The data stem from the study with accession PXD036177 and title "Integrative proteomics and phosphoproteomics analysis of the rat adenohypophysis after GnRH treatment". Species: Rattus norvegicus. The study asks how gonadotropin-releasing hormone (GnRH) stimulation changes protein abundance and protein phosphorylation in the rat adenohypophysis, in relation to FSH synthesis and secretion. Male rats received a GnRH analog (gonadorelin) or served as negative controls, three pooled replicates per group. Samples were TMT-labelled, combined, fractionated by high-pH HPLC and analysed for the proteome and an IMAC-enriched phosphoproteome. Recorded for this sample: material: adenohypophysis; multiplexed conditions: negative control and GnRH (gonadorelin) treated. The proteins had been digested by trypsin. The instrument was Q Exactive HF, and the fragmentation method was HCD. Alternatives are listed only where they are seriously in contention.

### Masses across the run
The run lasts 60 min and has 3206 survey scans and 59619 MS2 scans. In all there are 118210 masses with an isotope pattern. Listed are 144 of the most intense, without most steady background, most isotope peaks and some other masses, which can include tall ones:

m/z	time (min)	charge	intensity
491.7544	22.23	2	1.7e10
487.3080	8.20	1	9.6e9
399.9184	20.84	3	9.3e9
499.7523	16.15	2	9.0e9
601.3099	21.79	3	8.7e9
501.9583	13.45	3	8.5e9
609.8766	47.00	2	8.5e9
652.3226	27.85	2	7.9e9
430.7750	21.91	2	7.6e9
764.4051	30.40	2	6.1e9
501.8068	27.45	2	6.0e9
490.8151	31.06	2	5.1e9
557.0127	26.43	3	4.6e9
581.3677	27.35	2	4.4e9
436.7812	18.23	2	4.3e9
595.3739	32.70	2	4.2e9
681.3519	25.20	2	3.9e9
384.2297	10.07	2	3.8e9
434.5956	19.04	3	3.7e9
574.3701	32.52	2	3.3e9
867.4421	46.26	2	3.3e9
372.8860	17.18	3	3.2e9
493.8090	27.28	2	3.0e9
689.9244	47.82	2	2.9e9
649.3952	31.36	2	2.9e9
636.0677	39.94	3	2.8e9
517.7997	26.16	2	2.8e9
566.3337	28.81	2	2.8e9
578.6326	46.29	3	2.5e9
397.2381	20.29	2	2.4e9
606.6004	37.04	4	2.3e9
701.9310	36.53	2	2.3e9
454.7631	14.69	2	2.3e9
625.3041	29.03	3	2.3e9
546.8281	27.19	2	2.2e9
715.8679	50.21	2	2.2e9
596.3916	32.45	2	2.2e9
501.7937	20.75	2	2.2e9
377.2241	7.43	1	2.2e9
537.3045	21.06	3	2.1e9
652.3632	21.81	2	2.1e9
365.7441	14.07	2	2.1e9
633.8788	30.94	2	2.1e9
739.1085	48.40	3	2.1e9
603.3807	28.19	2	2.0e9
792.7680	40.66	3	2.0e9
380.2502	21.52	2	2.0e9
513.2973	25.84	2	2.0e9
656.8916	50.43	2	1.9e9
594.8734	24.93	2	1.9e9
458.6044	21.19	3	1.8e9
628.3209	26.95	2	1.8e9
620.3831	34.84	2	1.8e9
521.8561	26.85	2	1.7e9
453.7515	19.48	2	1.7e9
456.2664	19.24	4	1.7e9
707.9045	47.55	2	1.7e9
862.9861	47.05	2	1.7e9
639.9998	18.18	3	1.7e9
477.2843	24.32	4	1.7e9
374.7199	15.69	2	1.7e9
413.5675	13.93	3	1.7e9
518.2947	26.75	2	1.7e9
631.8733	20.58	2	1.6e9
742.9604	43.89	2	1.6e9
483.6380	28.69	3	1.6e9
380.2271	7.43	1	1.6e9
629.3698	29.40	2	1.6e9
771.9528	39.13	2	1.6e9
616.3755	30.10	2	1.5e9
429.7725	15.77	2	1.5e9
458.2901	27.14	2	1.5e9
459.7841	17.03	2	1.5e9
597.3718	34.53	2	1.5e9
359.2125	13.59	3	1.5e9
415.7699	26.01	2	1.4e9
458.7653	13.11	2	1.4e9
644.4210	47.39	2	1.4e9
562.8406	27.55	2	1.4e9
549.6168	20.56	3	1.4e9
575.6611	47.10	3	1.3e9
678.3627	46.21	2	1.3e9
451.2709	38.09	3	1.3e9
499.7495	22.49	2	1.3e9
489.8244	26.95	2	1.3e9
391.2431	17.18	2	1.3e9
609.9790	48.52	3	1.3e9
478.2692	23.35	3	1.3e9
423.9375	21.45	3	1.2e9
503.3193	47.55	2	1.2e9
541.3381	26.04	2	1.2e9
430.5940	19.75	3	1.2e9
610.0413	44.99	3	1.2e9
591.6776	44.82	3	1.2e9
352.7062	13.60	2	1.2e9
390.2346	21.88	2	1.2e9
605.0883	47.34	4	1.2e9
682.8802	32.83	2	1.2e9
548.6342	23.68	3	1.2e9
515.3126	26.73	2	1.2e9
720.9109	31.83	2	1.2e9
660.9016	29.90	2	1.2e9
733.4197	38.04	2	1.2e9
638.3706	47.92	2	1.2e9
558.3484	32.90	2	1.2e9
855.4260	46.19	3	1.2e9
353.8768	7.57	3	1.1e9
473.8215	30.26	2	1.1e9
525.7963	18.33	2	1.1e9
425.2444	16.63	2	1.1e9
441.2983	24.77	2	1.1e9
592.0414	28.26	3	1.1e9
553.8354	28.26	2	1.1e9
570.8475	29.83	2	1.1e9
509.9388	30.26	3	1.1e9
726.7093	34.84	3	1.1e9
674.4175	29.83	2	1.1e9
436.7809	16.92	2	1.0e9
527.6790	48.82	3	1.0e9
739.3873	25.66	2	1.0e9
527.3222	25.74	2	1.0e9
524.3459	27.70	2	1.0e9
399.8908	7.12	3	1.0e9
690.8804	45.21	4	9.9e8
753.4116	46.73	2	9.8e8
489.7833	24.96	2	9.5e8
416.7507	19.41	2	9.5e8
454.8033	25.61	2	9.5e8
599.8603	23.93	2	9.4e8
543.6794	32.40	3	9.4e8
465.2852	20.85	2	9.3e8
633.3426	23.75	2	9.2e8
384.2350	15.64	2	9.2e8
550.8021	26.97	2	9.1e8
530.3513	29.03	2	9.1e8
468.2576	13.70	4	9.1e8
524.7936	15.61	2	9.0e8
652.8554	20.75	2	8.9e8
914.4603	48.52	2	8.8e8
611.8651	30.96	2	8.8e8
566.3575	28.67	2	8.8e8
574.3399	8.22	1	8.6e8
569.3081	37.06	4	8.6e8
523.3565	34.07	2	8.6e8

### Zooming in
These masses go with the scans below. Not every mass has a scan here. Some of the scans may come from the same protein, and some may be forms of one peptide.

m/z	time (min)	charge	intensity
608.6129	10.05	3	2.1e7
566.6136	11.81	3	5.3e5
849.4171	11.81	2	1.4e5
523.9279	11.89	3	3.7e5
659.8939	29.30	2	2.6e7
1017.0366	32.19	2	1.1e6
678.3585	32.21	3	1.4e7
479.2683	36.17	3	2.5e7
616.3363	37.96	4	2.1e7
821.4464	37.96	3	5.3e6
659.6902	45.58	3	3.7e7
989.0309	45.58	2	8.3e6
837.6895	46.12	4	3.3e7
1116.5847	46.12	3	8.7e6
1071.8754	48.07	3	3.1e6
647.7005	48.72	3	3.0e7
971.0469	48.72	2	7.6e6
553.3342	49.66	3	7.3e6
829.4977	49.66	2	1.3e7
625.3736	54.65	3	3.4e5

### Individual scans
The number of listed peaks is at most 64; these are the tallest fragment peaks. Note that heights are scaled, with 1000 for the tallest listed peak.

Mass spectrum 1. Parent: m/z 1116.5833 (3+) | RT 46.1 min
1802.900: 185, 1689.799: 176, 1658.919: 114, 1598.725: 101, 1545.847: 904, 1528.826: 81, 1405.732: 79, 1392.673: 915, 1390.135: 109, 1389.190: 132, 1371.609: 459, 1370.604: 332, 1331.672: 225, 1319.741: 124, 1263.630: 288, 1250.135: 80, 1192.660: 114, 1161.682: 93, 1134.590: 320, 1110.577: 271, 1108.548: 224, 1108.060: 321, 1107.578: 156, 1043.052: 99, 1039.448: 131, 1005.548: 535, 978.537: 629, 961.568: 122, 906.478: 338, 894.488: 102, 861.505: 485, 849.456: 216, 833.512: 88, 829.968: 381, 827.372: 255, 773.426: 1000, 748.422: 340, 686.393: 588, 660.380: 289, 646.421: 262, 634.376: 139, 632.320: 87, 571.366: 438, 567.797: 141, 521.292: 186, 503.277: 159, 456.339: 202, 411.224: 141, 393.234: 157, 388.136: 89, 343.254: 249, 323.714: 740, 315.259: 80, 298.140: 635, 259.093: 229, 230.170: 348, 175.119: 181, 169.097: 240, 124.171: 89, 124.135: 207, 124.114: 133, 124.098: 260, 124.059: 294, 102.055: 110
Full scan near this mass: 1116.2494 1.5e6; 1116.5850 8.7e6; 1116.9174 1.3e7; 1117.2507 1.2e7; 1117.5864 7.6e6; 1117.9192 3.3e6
Assignment: [TMT6plex]-LIDDYGVEEEPAELPEGTSLTVDNK[TMT6plex]R (confident, 99%)
Source protein: Purine rich element binding protein A (Pura, A0A8I5YBE8)
Labelled peaks:
  102.055 immonium E
  169.097 internal PA
  175.119 y1
  230.170 cleaved tag
  259.093 internal EE
  298.140 internal EPA
  315.259 a1
  323.714 y3++
  343.254 b1
  388.136 internal EEE
  411.224 internal PAEL
  456.339 b2
  571.366 b3
  646.421 y3
  660.380 y10++
  686.393 b4
  773.426 y12++
  829.968 y13++
  849.456 b5
  894.488 y14++
  906.478 b6
  961.568 y6
  978.537 y16++
  1005.548 b7
  1043.052 y17++
  1107.578 y18++
  1110.577 p-H2O+++
  1134.590 b8
  1161.682 y8
  1250.135 y21++
  1263.630 b9
  1319.741 y10
  1331.672 y22++
  1389.190 y23++
  1392.673 b10
  1528.826 y12-NH3
  1545.847 y12
  1658.919 y13
  1689.799 b13
  1802.900 b14
Probable co-eluting peptide: [TMT6plex]-YQLNLPAYPDTEC[Carbamidomethyl]VYR, charge 2, m/z 1116.06; its peaks: b2 521.292, b3 634.376, b4 748.422, y6 827.372, b5 861.505, y8 1039.448, b8 1192.660, y11 1370.604

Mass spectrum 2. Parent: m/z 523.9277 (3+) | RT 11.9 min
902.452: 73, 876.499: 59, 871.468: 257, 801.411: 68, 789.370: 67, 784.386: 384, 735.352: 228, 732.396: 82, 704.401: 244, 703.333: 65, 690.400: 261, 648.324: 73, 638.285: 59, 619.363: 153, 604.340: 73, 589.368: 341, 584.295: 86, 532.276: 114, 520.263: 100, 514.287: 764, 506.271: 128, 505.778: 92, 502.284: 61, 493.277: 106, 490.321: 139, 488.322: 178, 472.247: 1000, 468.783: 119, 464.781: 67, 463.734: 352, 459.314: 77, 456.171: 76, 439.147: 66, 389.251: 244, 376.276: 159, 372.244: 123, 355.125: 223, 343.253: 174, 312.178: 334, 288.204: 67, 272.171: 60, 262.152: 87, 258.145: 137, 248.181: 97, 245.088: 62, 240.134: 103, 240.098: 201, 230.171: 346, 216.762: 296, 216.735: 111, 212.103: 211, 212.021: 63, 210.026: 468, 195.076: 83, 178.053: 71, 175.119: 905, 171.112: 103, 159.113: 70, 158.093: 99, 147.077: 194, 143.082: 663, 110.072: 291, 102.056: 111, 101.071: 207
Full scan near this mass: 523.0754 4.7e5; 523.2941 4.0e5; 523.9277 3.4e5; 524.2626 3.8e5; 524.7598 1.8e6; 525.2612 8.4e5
Assignment: [TMT6plex]-AAC[Carbamidomethyl]EQLHQQQQ (leaning, 65%); or something else (doubtful, 35%)
Source protein: Purine rich element binding protein A (Pura, A0A8I5YBE8), if the peptide is right
Labelled peaks:
  101.071 immonium Q
  102.056 immonium E
  110.072 immonium H
  147.077 y1
  230.171 cleaved tag
  372.244 b2
  520.263 b7++
  532.276 b3
  584.295 b8++
  648.324 b9++
  789.370 b5
  902.452 b6

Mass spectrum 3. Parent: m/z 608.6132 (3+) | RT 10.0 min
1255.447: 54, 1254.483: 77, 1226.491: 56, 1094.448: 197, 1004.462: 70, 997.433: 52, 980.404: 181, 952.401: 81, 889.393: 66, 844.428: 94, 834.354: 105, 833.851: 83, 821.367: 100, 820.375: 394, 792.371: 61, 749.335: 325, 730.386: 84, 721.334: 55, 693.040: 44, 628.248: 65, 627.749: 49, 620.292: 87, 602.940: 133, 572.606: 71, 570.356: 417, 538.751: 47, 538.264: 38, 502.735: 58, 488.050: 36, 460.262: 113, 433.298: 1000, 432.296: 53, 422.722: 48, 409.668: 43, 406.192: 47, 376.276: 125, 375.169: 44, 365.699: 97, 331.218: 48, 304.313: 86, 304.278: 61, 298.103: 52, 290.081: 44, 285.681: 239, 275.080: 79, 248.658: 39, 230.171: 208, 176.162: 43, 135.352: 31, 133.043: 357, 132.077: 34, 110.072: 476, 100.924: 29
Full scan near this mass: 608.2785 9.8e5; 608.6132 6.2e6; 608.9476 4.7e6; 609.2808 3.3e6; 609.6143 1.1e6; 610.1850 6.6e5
Assignment: [TMT6plex]-TEC[Carbamidomethyl]EAC[Carbamidomethyl]NC[Carbamidomethyl]HGK[TMT6plex] (confident, 99%)
Source protein: Laminin subunit alpha 2 (Lama2, A0A8I5ZPP7)
Labelled peaks:
  110.072 immonium H
  133.043 immonium C(cam)
  230.171 cleaved tag
  275.080 internal C[Carbamidomethyl]N
  285.681 y3++
  290.081 internal EC[Carbamidomethyl]
  331.218 b1
  365.699 y4++
  376.276 y1
  422.722 y5++
  433.298 y2
  460.262 b2
  502.735 y6++
  570.356 y3
  602.940 p-NH3+++
  620.292 b3
  730.386 y4
  749.335 b4
  820.375 b5
  844.428 y5
  980.404 b6
  1004.462 y6
  1094.448 b7
  1254.483 b8

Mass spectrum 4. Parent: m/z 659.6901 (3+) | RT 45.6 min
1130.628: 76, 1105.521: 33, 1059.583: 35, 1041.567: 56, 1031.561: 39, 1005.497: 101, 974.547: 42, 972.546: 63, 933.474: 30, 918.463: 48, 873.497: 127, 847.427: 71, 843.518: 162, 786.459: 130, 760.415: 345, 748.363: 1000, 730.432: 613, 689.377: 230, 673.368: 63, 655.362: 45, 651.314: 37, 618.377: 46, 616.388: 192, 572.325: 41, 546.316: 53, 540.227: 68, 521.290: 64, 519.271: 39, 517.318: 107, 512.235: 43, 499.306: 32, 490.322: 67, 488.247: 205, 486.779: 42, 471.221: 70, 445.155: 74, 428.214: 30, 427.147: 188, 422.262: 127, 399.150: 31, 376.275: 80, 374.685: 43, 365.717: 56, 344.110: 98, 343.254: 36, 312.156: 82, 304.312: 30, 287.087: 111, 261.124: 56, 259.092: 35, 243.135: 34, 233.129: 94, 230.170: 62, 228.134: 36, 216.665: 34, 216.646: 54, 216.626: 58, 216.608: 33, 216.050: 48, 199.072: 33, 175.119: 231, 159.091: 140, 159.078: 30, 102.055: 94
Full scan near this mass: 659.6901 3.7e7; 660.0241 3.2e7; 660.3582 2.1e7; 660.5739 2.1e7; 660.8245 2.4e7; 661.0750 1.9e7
Assignment: [TMT6plex]-LSSVNLESAVPYPTDR (confident, 99%)
Source protein: Laminin subunit alpha 2 (Lama2, A0A8I5ZPP7)
Labelled peaks:
  102.055 immonium E
  159.078 internal SA
  175.119 y1
  228.134 internal NL
  230.170 cleaved tag
  233.129 internal PY-CO
  243.135 internal LE
  261.124 internal PY
  343.254 b1
  374.685 y6++
  471.221 y4-NH3
  488.247 y4
  499.306 b3-H2O
  517.318 b3
  616.388 b4
  651.314 y5
  730.432 b5
  748.363 y6
  843.518 b6
  847.427 y7
  918.463 y8
  972.546 b7
  1005.497 y9
  1041.567 b8-H2O
  1059.583 b8
  1130.628 b9
Probable co-eluting peptide: [TMT6plex]-DNLTLWTSDMQGDGEEQNK[TMT6plex], charge 4, m/z 660.57; its peaks: y1 376.275, y2 490.322, b3 572.325, y3 618.377, b4 673.368, b5 786.459

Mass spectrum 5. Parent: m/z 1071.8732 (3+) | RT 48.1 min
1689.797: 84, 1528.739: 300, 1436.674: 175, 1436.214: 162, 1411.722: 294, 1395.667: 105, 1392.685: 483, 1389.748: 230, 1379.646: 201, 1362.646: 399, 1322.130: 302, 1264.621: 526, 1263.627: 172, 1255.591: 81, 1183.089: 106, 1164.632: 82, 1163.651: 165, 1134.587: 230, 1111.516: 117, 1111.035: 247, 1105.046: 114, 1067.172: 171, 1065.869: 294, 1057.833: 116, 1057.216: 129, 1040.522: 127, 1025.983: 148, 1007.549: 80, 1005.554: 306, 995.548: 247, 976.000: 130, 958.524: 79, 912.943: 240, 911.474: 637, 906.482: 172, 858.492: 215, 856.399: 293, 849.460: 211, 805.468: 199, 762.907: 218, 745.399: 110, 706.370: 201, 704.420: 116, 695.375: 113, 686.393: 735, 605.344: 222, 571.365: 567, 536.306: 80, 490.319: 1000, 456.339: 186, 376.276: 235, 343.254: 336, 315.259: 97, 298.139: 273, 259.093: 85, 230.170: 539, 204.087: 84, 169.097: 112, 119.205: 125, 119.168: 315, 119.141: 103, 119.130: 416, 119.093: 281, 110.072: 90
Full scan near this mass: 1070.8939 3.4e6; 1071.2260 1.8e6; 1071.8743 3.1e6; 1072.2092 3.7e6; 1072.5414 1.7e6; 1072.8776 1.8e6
Assignment: no peptide assigned

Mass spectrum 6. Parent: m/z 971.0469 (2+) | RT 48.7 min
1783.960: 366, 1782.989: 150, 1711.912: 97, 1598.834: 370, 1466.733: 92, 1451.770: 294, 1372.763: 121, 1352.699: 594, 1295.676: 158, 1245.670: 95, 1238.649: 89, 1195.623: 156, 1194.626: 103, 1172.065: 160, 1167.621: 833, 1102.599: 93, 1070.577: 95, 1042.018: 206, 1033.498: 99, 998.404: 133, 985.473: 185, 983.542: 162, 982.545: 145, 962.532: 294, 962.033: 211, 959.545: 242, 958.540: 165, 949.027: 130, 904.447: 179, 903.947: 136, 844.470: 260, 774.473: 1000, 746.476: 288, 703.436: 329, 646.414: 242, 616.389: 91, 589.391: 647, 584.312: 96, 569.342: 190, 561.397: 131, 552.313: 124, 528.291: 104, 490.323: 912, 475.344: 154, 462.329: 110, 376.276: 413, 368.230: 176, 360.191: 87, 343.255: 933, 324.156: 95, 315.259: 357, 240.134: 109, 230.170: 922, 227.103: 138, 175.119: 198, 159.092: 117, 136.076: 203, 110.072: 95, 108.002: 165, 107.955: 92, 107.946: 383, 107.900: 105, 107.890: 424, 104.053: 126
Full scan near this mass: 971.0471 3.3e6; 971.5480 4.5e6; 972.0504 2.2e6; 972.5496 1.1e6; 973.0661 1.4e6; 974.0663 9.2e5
Assignment: [TMT6plex]-LFVGGAPPEFQPSPLR (confident, 99%)
Source protein: Laminin subunit alpha 2 (Lama2, A0A8I5ZPP7)
Labelled peaks:
  175.119 y1
  227.103 internal PE
  230.170 cleaved tag
  315.259 a1
  324.156 internal PPE
  343.255 b1
  368.230 y3-NH3
  462.329 a2
  490.323 b2
  552.313 y5-NH3
  561.397 a3
  569.342 y5
  584.312 y10++
  589.391 b3
  646.414 b4
  703.436 b5
  746.476 a6
  774.473 b6
  844.470 y7
  962.033 p-H2O++
  962.532 p-NH3++
  1167.621 y10
  1238.649 y11
  1295.676 y12
  1352.699 y13
  1451.770 y14
  1598.834 y15

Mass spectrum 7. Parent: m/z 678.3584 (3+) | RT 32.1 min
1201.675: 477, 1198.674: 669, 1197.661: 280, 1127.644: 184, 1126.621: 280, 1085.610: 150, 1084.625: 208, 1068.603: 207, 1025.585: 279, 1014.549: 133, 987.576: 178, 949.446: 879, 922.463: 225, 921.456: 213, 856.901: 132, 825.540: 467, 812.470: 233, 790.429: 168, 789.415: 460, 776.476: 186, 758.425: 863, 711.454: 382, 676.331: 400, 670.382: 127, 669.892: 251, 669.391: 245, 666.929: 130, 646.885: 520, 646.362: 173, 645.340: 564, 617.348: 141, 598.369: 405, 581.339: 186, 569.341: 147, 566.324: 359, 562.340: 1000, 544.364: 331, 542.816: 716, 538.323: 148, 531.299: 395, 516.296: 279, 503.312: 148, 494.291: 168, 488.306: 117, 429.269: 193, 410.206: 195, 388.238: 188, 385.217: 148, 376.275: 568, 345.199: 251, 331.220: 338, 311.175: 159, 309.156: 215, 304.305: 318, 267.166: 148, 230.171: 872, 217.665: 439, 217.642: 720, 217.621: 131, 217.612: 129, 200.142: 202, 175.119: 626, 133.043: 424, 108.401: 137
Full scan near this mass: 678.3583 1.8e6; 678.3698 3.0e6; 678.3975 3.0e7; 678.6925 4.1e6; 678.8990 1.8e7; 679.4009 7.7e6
Assignment: [TMT6plex]-TGQC[Carbamidomethyl]IC[Carbamidomethyl]PPNTIGEK[TMT6plex] (confident, 99%)
Source protein: Laminin subunit alpha 2 (Lama2, A0A8I5ZPP7)
Labelled peaks:
  133.043 immonium C(cam)
  230.171 cleaved tag
  309.156 internal PPN
  331.220 b1
  376.275 y1
  388.238 b2
  410.206 internal PPNT
  488.306 a3
  494.291 y7++
  516.296 b3
  542.816 y8++
  562.340 y3
  676.331 b4
  776.476 y5
  789.415 b5
  921.456 a6
  922.463 a6 13C
  949.446 b6
  987.576 y7
  1084.625 y8
Probable co-eluting peptide: [TMT6plex]-TGQEIPVNLR, charge 2, m/z 678.40; its peaks: y1 175.119, y5 598.369, b4 645.340, y6 711.454, b5 758.425, y9 1025.585

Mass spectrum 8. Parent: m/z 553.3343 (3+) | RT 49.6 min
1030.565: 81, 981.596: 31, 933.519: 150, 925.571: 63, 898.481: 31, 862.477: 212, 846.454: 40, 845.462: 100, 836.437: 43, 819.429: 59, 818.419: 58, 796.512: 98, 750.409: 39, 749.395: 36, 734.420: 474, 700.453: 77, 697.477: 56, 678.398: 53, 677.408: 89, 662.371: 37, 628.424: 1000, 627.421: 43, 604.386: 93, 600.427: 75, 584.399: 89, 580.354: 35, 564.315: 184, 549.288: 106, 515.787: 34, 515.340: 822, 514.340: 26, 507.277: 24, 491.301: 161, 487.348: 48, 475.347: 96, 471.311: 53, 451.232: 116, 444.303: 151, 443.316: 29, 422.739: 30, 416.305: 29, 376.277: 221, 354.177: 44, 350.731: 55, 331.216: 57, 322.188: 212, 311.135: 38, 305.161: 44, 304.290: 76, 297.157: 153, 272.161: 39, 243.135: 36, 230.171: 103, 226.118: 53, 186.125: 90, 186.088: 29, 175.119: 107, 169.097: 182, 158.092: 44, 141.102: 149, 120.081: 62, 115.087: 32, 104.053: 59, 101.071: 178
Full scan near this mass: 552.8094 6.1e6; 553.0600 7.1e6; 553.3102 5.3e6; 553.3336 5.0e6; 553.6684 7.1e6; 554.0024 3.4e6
Assignment: [TMT6plex]-TIALPAQGLIEFR (confident, 99%)
Source protein: Purine rich element binding protein A (Pura, A0A8I5YBE8) (or a close relative)
Labelled peaks:
  101.071 immonium Q
  120.081 immonium F
  141.102 internal PA-CO
  158.092 y1-NH3
  169.097 internal PA
  175.119 y1
  186.088 internal QG
  226.118 y3++
  230.171 cleaved tag
  243.135 internal IE
  297.157 internal PAQ
  305.161 y2-NH3
  322.188 y2
  331.216 b1
  354.177 internal PAQG
  416.305 a2
  422.739 y7-H2O++
  444.303 b2
  451.232 y3
  487.348 a3
  507.277 y9-NH3++
  515.340 b3
  515.787 y9++
  564.315 y4
  600.427 a4
  628.424 b4
  677.408 y5
  734.420 y6
  796.512 b6
  845.462 y7-NH3
  862.477 y7
  933.519 y8
  981.596 b8
  1030.565 y9

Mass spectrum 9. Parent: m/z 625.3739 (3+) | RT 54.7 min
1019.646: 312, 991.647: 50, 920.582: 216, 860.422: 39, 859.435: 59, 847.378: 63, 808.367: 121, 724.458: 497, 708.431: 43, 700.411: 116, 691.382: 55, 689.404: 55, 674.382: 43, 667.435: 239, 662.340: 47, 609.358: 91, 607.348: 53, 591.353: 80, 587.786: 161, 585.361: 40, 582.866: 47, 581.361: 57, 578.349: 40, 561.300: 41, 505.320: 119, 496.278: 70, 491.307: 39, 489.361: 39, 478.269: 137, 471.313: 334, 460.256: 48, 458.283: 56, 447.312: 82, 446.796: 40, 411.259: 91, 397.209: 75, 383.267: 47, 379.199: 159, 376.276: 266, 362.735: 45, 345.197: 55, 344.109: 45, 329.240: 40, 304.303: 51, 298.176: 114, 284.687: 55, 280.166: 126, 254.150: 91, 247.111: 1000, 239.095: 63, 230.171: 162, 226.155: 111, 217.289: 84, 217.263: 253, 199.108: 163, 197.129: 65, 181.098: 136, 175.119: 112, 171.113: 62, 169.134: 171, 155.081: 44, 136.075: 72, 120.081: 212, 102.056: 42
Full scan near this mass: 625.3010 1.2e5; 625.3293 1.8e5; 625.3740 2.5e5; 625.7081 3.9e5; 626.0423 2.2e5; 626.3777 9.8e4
Assignment: [TMT6plex]-VAAPVGPVVPTPTVLPM (fairly confident, 90%)
Source protein: Splicing factor 3b, subunit 2 (Predicted), isoform CRA_a (Sf3b2, A6HZ38)
Labelled peaks:
  230.171 cleaved tag
  247.111 y2
  254.150 internal PVG
  280.166 internal VPT-H2O
  298.176 internal VPT
  329.240 b1
  397.209 internal PTPT
  411.259 internal PTVL
  471.313 b3
  496.278 internal PTPTV
  591.353 internal PVVPTP
  609.358 internal PTPTVL
  667.435 b5
  724.458 b6
  920.582 b8
  991.647 a9
  1019.646 b9

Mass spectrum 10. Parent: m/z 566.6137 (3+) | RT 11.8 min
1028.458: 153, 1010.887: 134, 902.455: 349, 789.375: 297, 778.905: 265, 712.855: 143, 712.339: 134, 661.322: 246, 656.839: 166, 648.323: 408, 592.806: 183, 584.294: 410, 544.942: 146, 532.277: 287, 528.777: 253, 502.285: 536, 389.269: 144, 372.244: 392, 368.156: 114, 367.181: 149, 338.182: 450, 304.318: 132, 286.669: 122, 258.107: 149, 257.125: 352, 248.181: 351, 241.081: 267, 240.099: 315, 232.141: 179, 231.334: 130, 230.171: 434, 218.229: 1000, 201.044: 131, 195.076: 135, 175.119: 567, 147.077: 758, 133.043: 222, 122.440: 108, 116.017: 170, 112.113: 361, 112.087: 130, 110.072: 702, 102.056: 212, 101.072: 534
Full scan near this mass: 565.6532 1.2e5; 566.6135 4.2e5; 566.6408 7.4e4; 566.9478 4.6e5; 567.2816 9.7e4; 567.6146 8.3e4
Assignment: [TMT6plex]-AAC[Carbamidomethyl]EQLHQQQQQ (confident, 99%)
Source protein: Purine rich element binding protein A (Pura, A0A8I5YBE8)
Labelled peaks:
  101.072 immonium Q
  102.056 immonium E
  110.072 immonium H
  133.043 immonium C(cam)
  147.077 y1
  230.171 cleaved tag
  257.125 y2-H2O
  258.107 y2-NH3
  372.244 b2
  532.277 b3
  584.294 b8++
  648.323 b9++
  661.322 b4
  712.339 b10++
  789.375 b5
  902.455 b6

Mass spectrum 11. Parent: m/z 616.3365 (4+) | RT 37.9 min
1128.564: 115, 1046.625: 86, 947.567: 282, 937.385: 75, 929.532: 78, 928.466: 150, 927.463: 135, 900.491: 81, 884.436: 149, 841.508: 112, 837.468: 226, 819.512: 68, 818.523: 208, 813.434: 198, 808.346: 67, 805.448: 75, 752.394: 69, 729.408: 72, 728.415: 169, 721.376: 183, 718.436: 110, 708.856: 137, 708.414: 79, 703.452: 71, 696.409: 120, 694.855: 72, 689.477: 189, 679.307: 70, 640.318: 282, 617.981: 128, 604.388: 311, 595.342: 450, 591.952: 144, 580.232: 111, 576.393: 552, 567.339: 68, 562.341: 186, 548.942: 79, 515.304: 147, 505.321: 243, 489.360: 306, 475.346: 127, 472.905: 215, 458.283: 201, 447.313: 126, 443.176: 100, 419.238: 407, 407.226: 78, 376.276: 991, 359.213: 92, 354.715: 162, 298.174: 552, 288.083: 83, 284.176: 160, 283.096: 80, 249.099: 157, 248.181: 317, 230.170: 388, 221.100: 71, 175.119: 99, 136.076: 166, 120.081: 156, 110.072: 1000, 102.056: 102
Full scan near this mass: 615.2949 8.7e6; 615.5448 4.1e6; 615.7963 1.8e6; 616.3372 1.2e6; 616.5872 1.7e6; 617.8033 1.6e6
Assignment: [TMT6plex]-EVHLEPSEEHVEELSLK[TMT6plex] (confident, 99%)
Source protein: Laminin subunit alpha 2 (Lama2, A0A8I5ZPP7)
Labelled peaks:
  102.056 immonium E
  110.072 immonium H
  230.170 cleaved tag
  298.174 b3++
  354.715 b4++
  359.213 b1
  376.276 y1
  419.238 b5++
  443.176 internal EPSE
  458.283 b2
  472.905 b10+++
  489.360 y2
  515.304 y7-NH3++
  548.942 b12+++
  576.393 y3
  591.952 b13+++
  595.342 b3
  640.318 b9++
  679.307 internal PSEEHV
  689.477 y4
  708.856 b10++
  813.434 y12++
  818.523 y5
  837.468 b5
  947.567 y6
  1046.625 y7

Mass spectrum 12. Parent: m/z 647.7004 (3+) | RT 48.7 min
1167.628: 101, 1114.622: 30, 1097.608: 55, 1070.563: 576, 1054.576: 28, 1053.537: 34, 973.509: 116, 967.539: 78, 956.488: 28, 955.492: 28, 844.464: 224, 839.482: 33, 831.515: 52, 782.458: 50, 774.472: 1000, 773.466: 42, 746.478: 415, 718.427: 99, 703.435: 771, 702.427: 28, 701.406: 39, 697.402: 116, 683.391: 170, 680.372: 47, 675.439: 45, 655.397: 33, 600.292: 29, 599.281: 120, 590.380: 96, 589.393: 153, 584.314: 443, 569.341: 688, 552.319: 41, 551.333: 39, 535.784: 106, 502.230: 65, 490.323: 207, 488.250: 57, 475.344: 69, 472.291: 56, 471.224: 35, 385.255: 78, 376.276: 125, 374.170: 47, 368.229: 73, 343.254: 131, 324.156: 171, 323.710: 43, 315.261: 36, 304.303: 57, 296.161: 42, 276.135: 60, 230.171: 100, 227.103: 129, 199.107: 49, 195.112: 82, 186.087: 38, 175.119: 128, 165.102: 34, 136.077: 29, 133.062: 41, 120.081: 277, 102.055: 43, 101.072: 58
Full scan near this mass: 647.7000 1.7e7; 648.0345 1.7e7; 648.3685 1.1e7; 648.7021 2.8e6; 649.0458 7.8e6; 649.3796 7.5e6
Same neutral mass as scan 6, at another charge and at about the same time. Shared peaks include that scan's b3, b5, b6, y1, y5, y7, y10 and y10++.
Assignment: [TMT6plex]-LFVGGAPPEFQPSPLR (confident, 99%)
Source protein: Laminin subunit alpha 2 (Lama2, A0A8I5ZPP7)
Labelled peaks:
  101.072 immonium Q
  102.055 immonium E
  120.081 immonium F
  175.119 y1
  186.087 internal GGA
  195.112 internal PP
  199.107 internal PE-CO
  227.103 internal PE
  230.171 cleaved tag
  276.135 internal FQ
  315.261 a1
  324.156 internal PPE
  343.254 b1
  368.229 y3-NH3
  374.170 internal PEF
  385.255 y3
  471.224 internal PPEF
  472.291 y4
  490.323 b2
  502.230 internal PEFQ
  535.784 y9++
  551.333 y5-H2O
  552.319 y5-NH3
  569.341 y5
  584.314 y10++
  589.393 b3
  599.281 internal PPEFQ
  675.439 a5
  680.372 y6-NH3
  697.402 y6
  703.435 b5
  746.478 a6
  774.472 b6
  844.464 y7
  955.492 y8-H2O
  956.488 y8-NH3
  973.509 y8
  1053.537 y9-NH3
  1070.563 y9
  1097.608 b9
  1167.628 y10

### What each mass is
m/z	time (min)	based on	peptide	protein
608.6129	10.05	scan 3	[TMT6plex]-TEC[Carbamidomethyl]EAC[Carbamidomethyl]NC[Carbamidomethyl]HGK[TMT6plex]	Lama2
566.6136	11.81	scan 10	[TMT6plex]-AAC[Carbamidomethyl]EQLHQQQQQ	Pura
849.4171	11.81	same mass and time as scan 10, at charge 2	[TMT6plex]-AAC[Carbamidomethyl]EQLHQQQQQ	Pura
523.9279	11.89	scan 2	[TMT6plex]-AAC[Carbamidomethyl]EQLHQQQQ (uncertain)	Pura, if the peptide is right
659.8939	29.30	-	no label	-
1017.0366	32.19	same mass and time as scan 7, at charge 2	[TMT6plex]-TGQC[Carbamidomethyl]IC[Carbamidomethyl]PPNTIGEK[TMT6plex]	Lama2
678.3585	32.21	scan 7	[TMT6plex]-TGQC[Carbamidomethyl]IC[Carbamidomethyl]PPNTIGEK[TMT6plex]	Lama2
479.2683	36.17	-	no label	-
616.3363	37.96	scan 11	[TMT6plex]-EVHLEPSEEHVEELSLK[TMT6plex]	Lama2
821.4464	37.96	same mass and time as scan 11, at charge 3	[TMT6plex]-EVHLEPSEEHVEELSLK[TMT6plex]	Lama2
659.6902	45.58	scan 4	[TMT6plex]-LSSVNLESAVPYPTDR	Lama2
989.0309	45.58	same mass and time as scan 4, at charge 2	[TMT6plex]-LSSVNLESAVPYPTDR	Lama2
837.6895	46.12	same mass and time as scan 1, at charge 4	[TMT6plex]-LIDDYGVEEEPAELPEGTSLTVDNK[TMT6plex]R	Pura
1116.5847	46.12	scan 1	[TMT6plex]-LIDDYGVEEEPAELPEGTSLTVDNK[TMT6plex]R	Pura
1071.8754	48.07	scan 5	no label	-
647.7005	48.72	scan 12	[TMT6plex]-LFVGGAPPEFQPSPLR	Lama2
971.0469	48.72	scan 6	[TMT6plex]-LFVGGAPPEFQPSPLR	Lama2
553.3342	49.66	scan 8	[TMT6plex]-TIALPAQGLIEFR	Pura (or a close relative)
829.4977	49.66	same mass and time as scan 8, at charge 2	[TMT6plex]-TIALPAQGLIEFR	Pura (or a close relative)
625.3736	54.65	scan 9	[TMT6plex]-VAAPVGPVVPTPTVLPM	Sf3b2

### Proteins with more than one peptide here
- Scans 1, 8 and 10: 3 peptides of Purine rich element binding protein A (Pura, A0A8I5YBE8). These scans cover residues 186-198, 204-229 and 289-300 of its 321 residues. 1 of the peptides could also come from a close relative. Scan 2 may belong here too.
- Scans 3, 4, 6, 7, 11 and 12: 5 peptides of Laminin subunit alpha 2 (Lama2, A0A8I5ZPP7). These scans cover residues 426-436, 727-743, 787-802, 1114-1127 and 2741-2756 of its 3203 residues.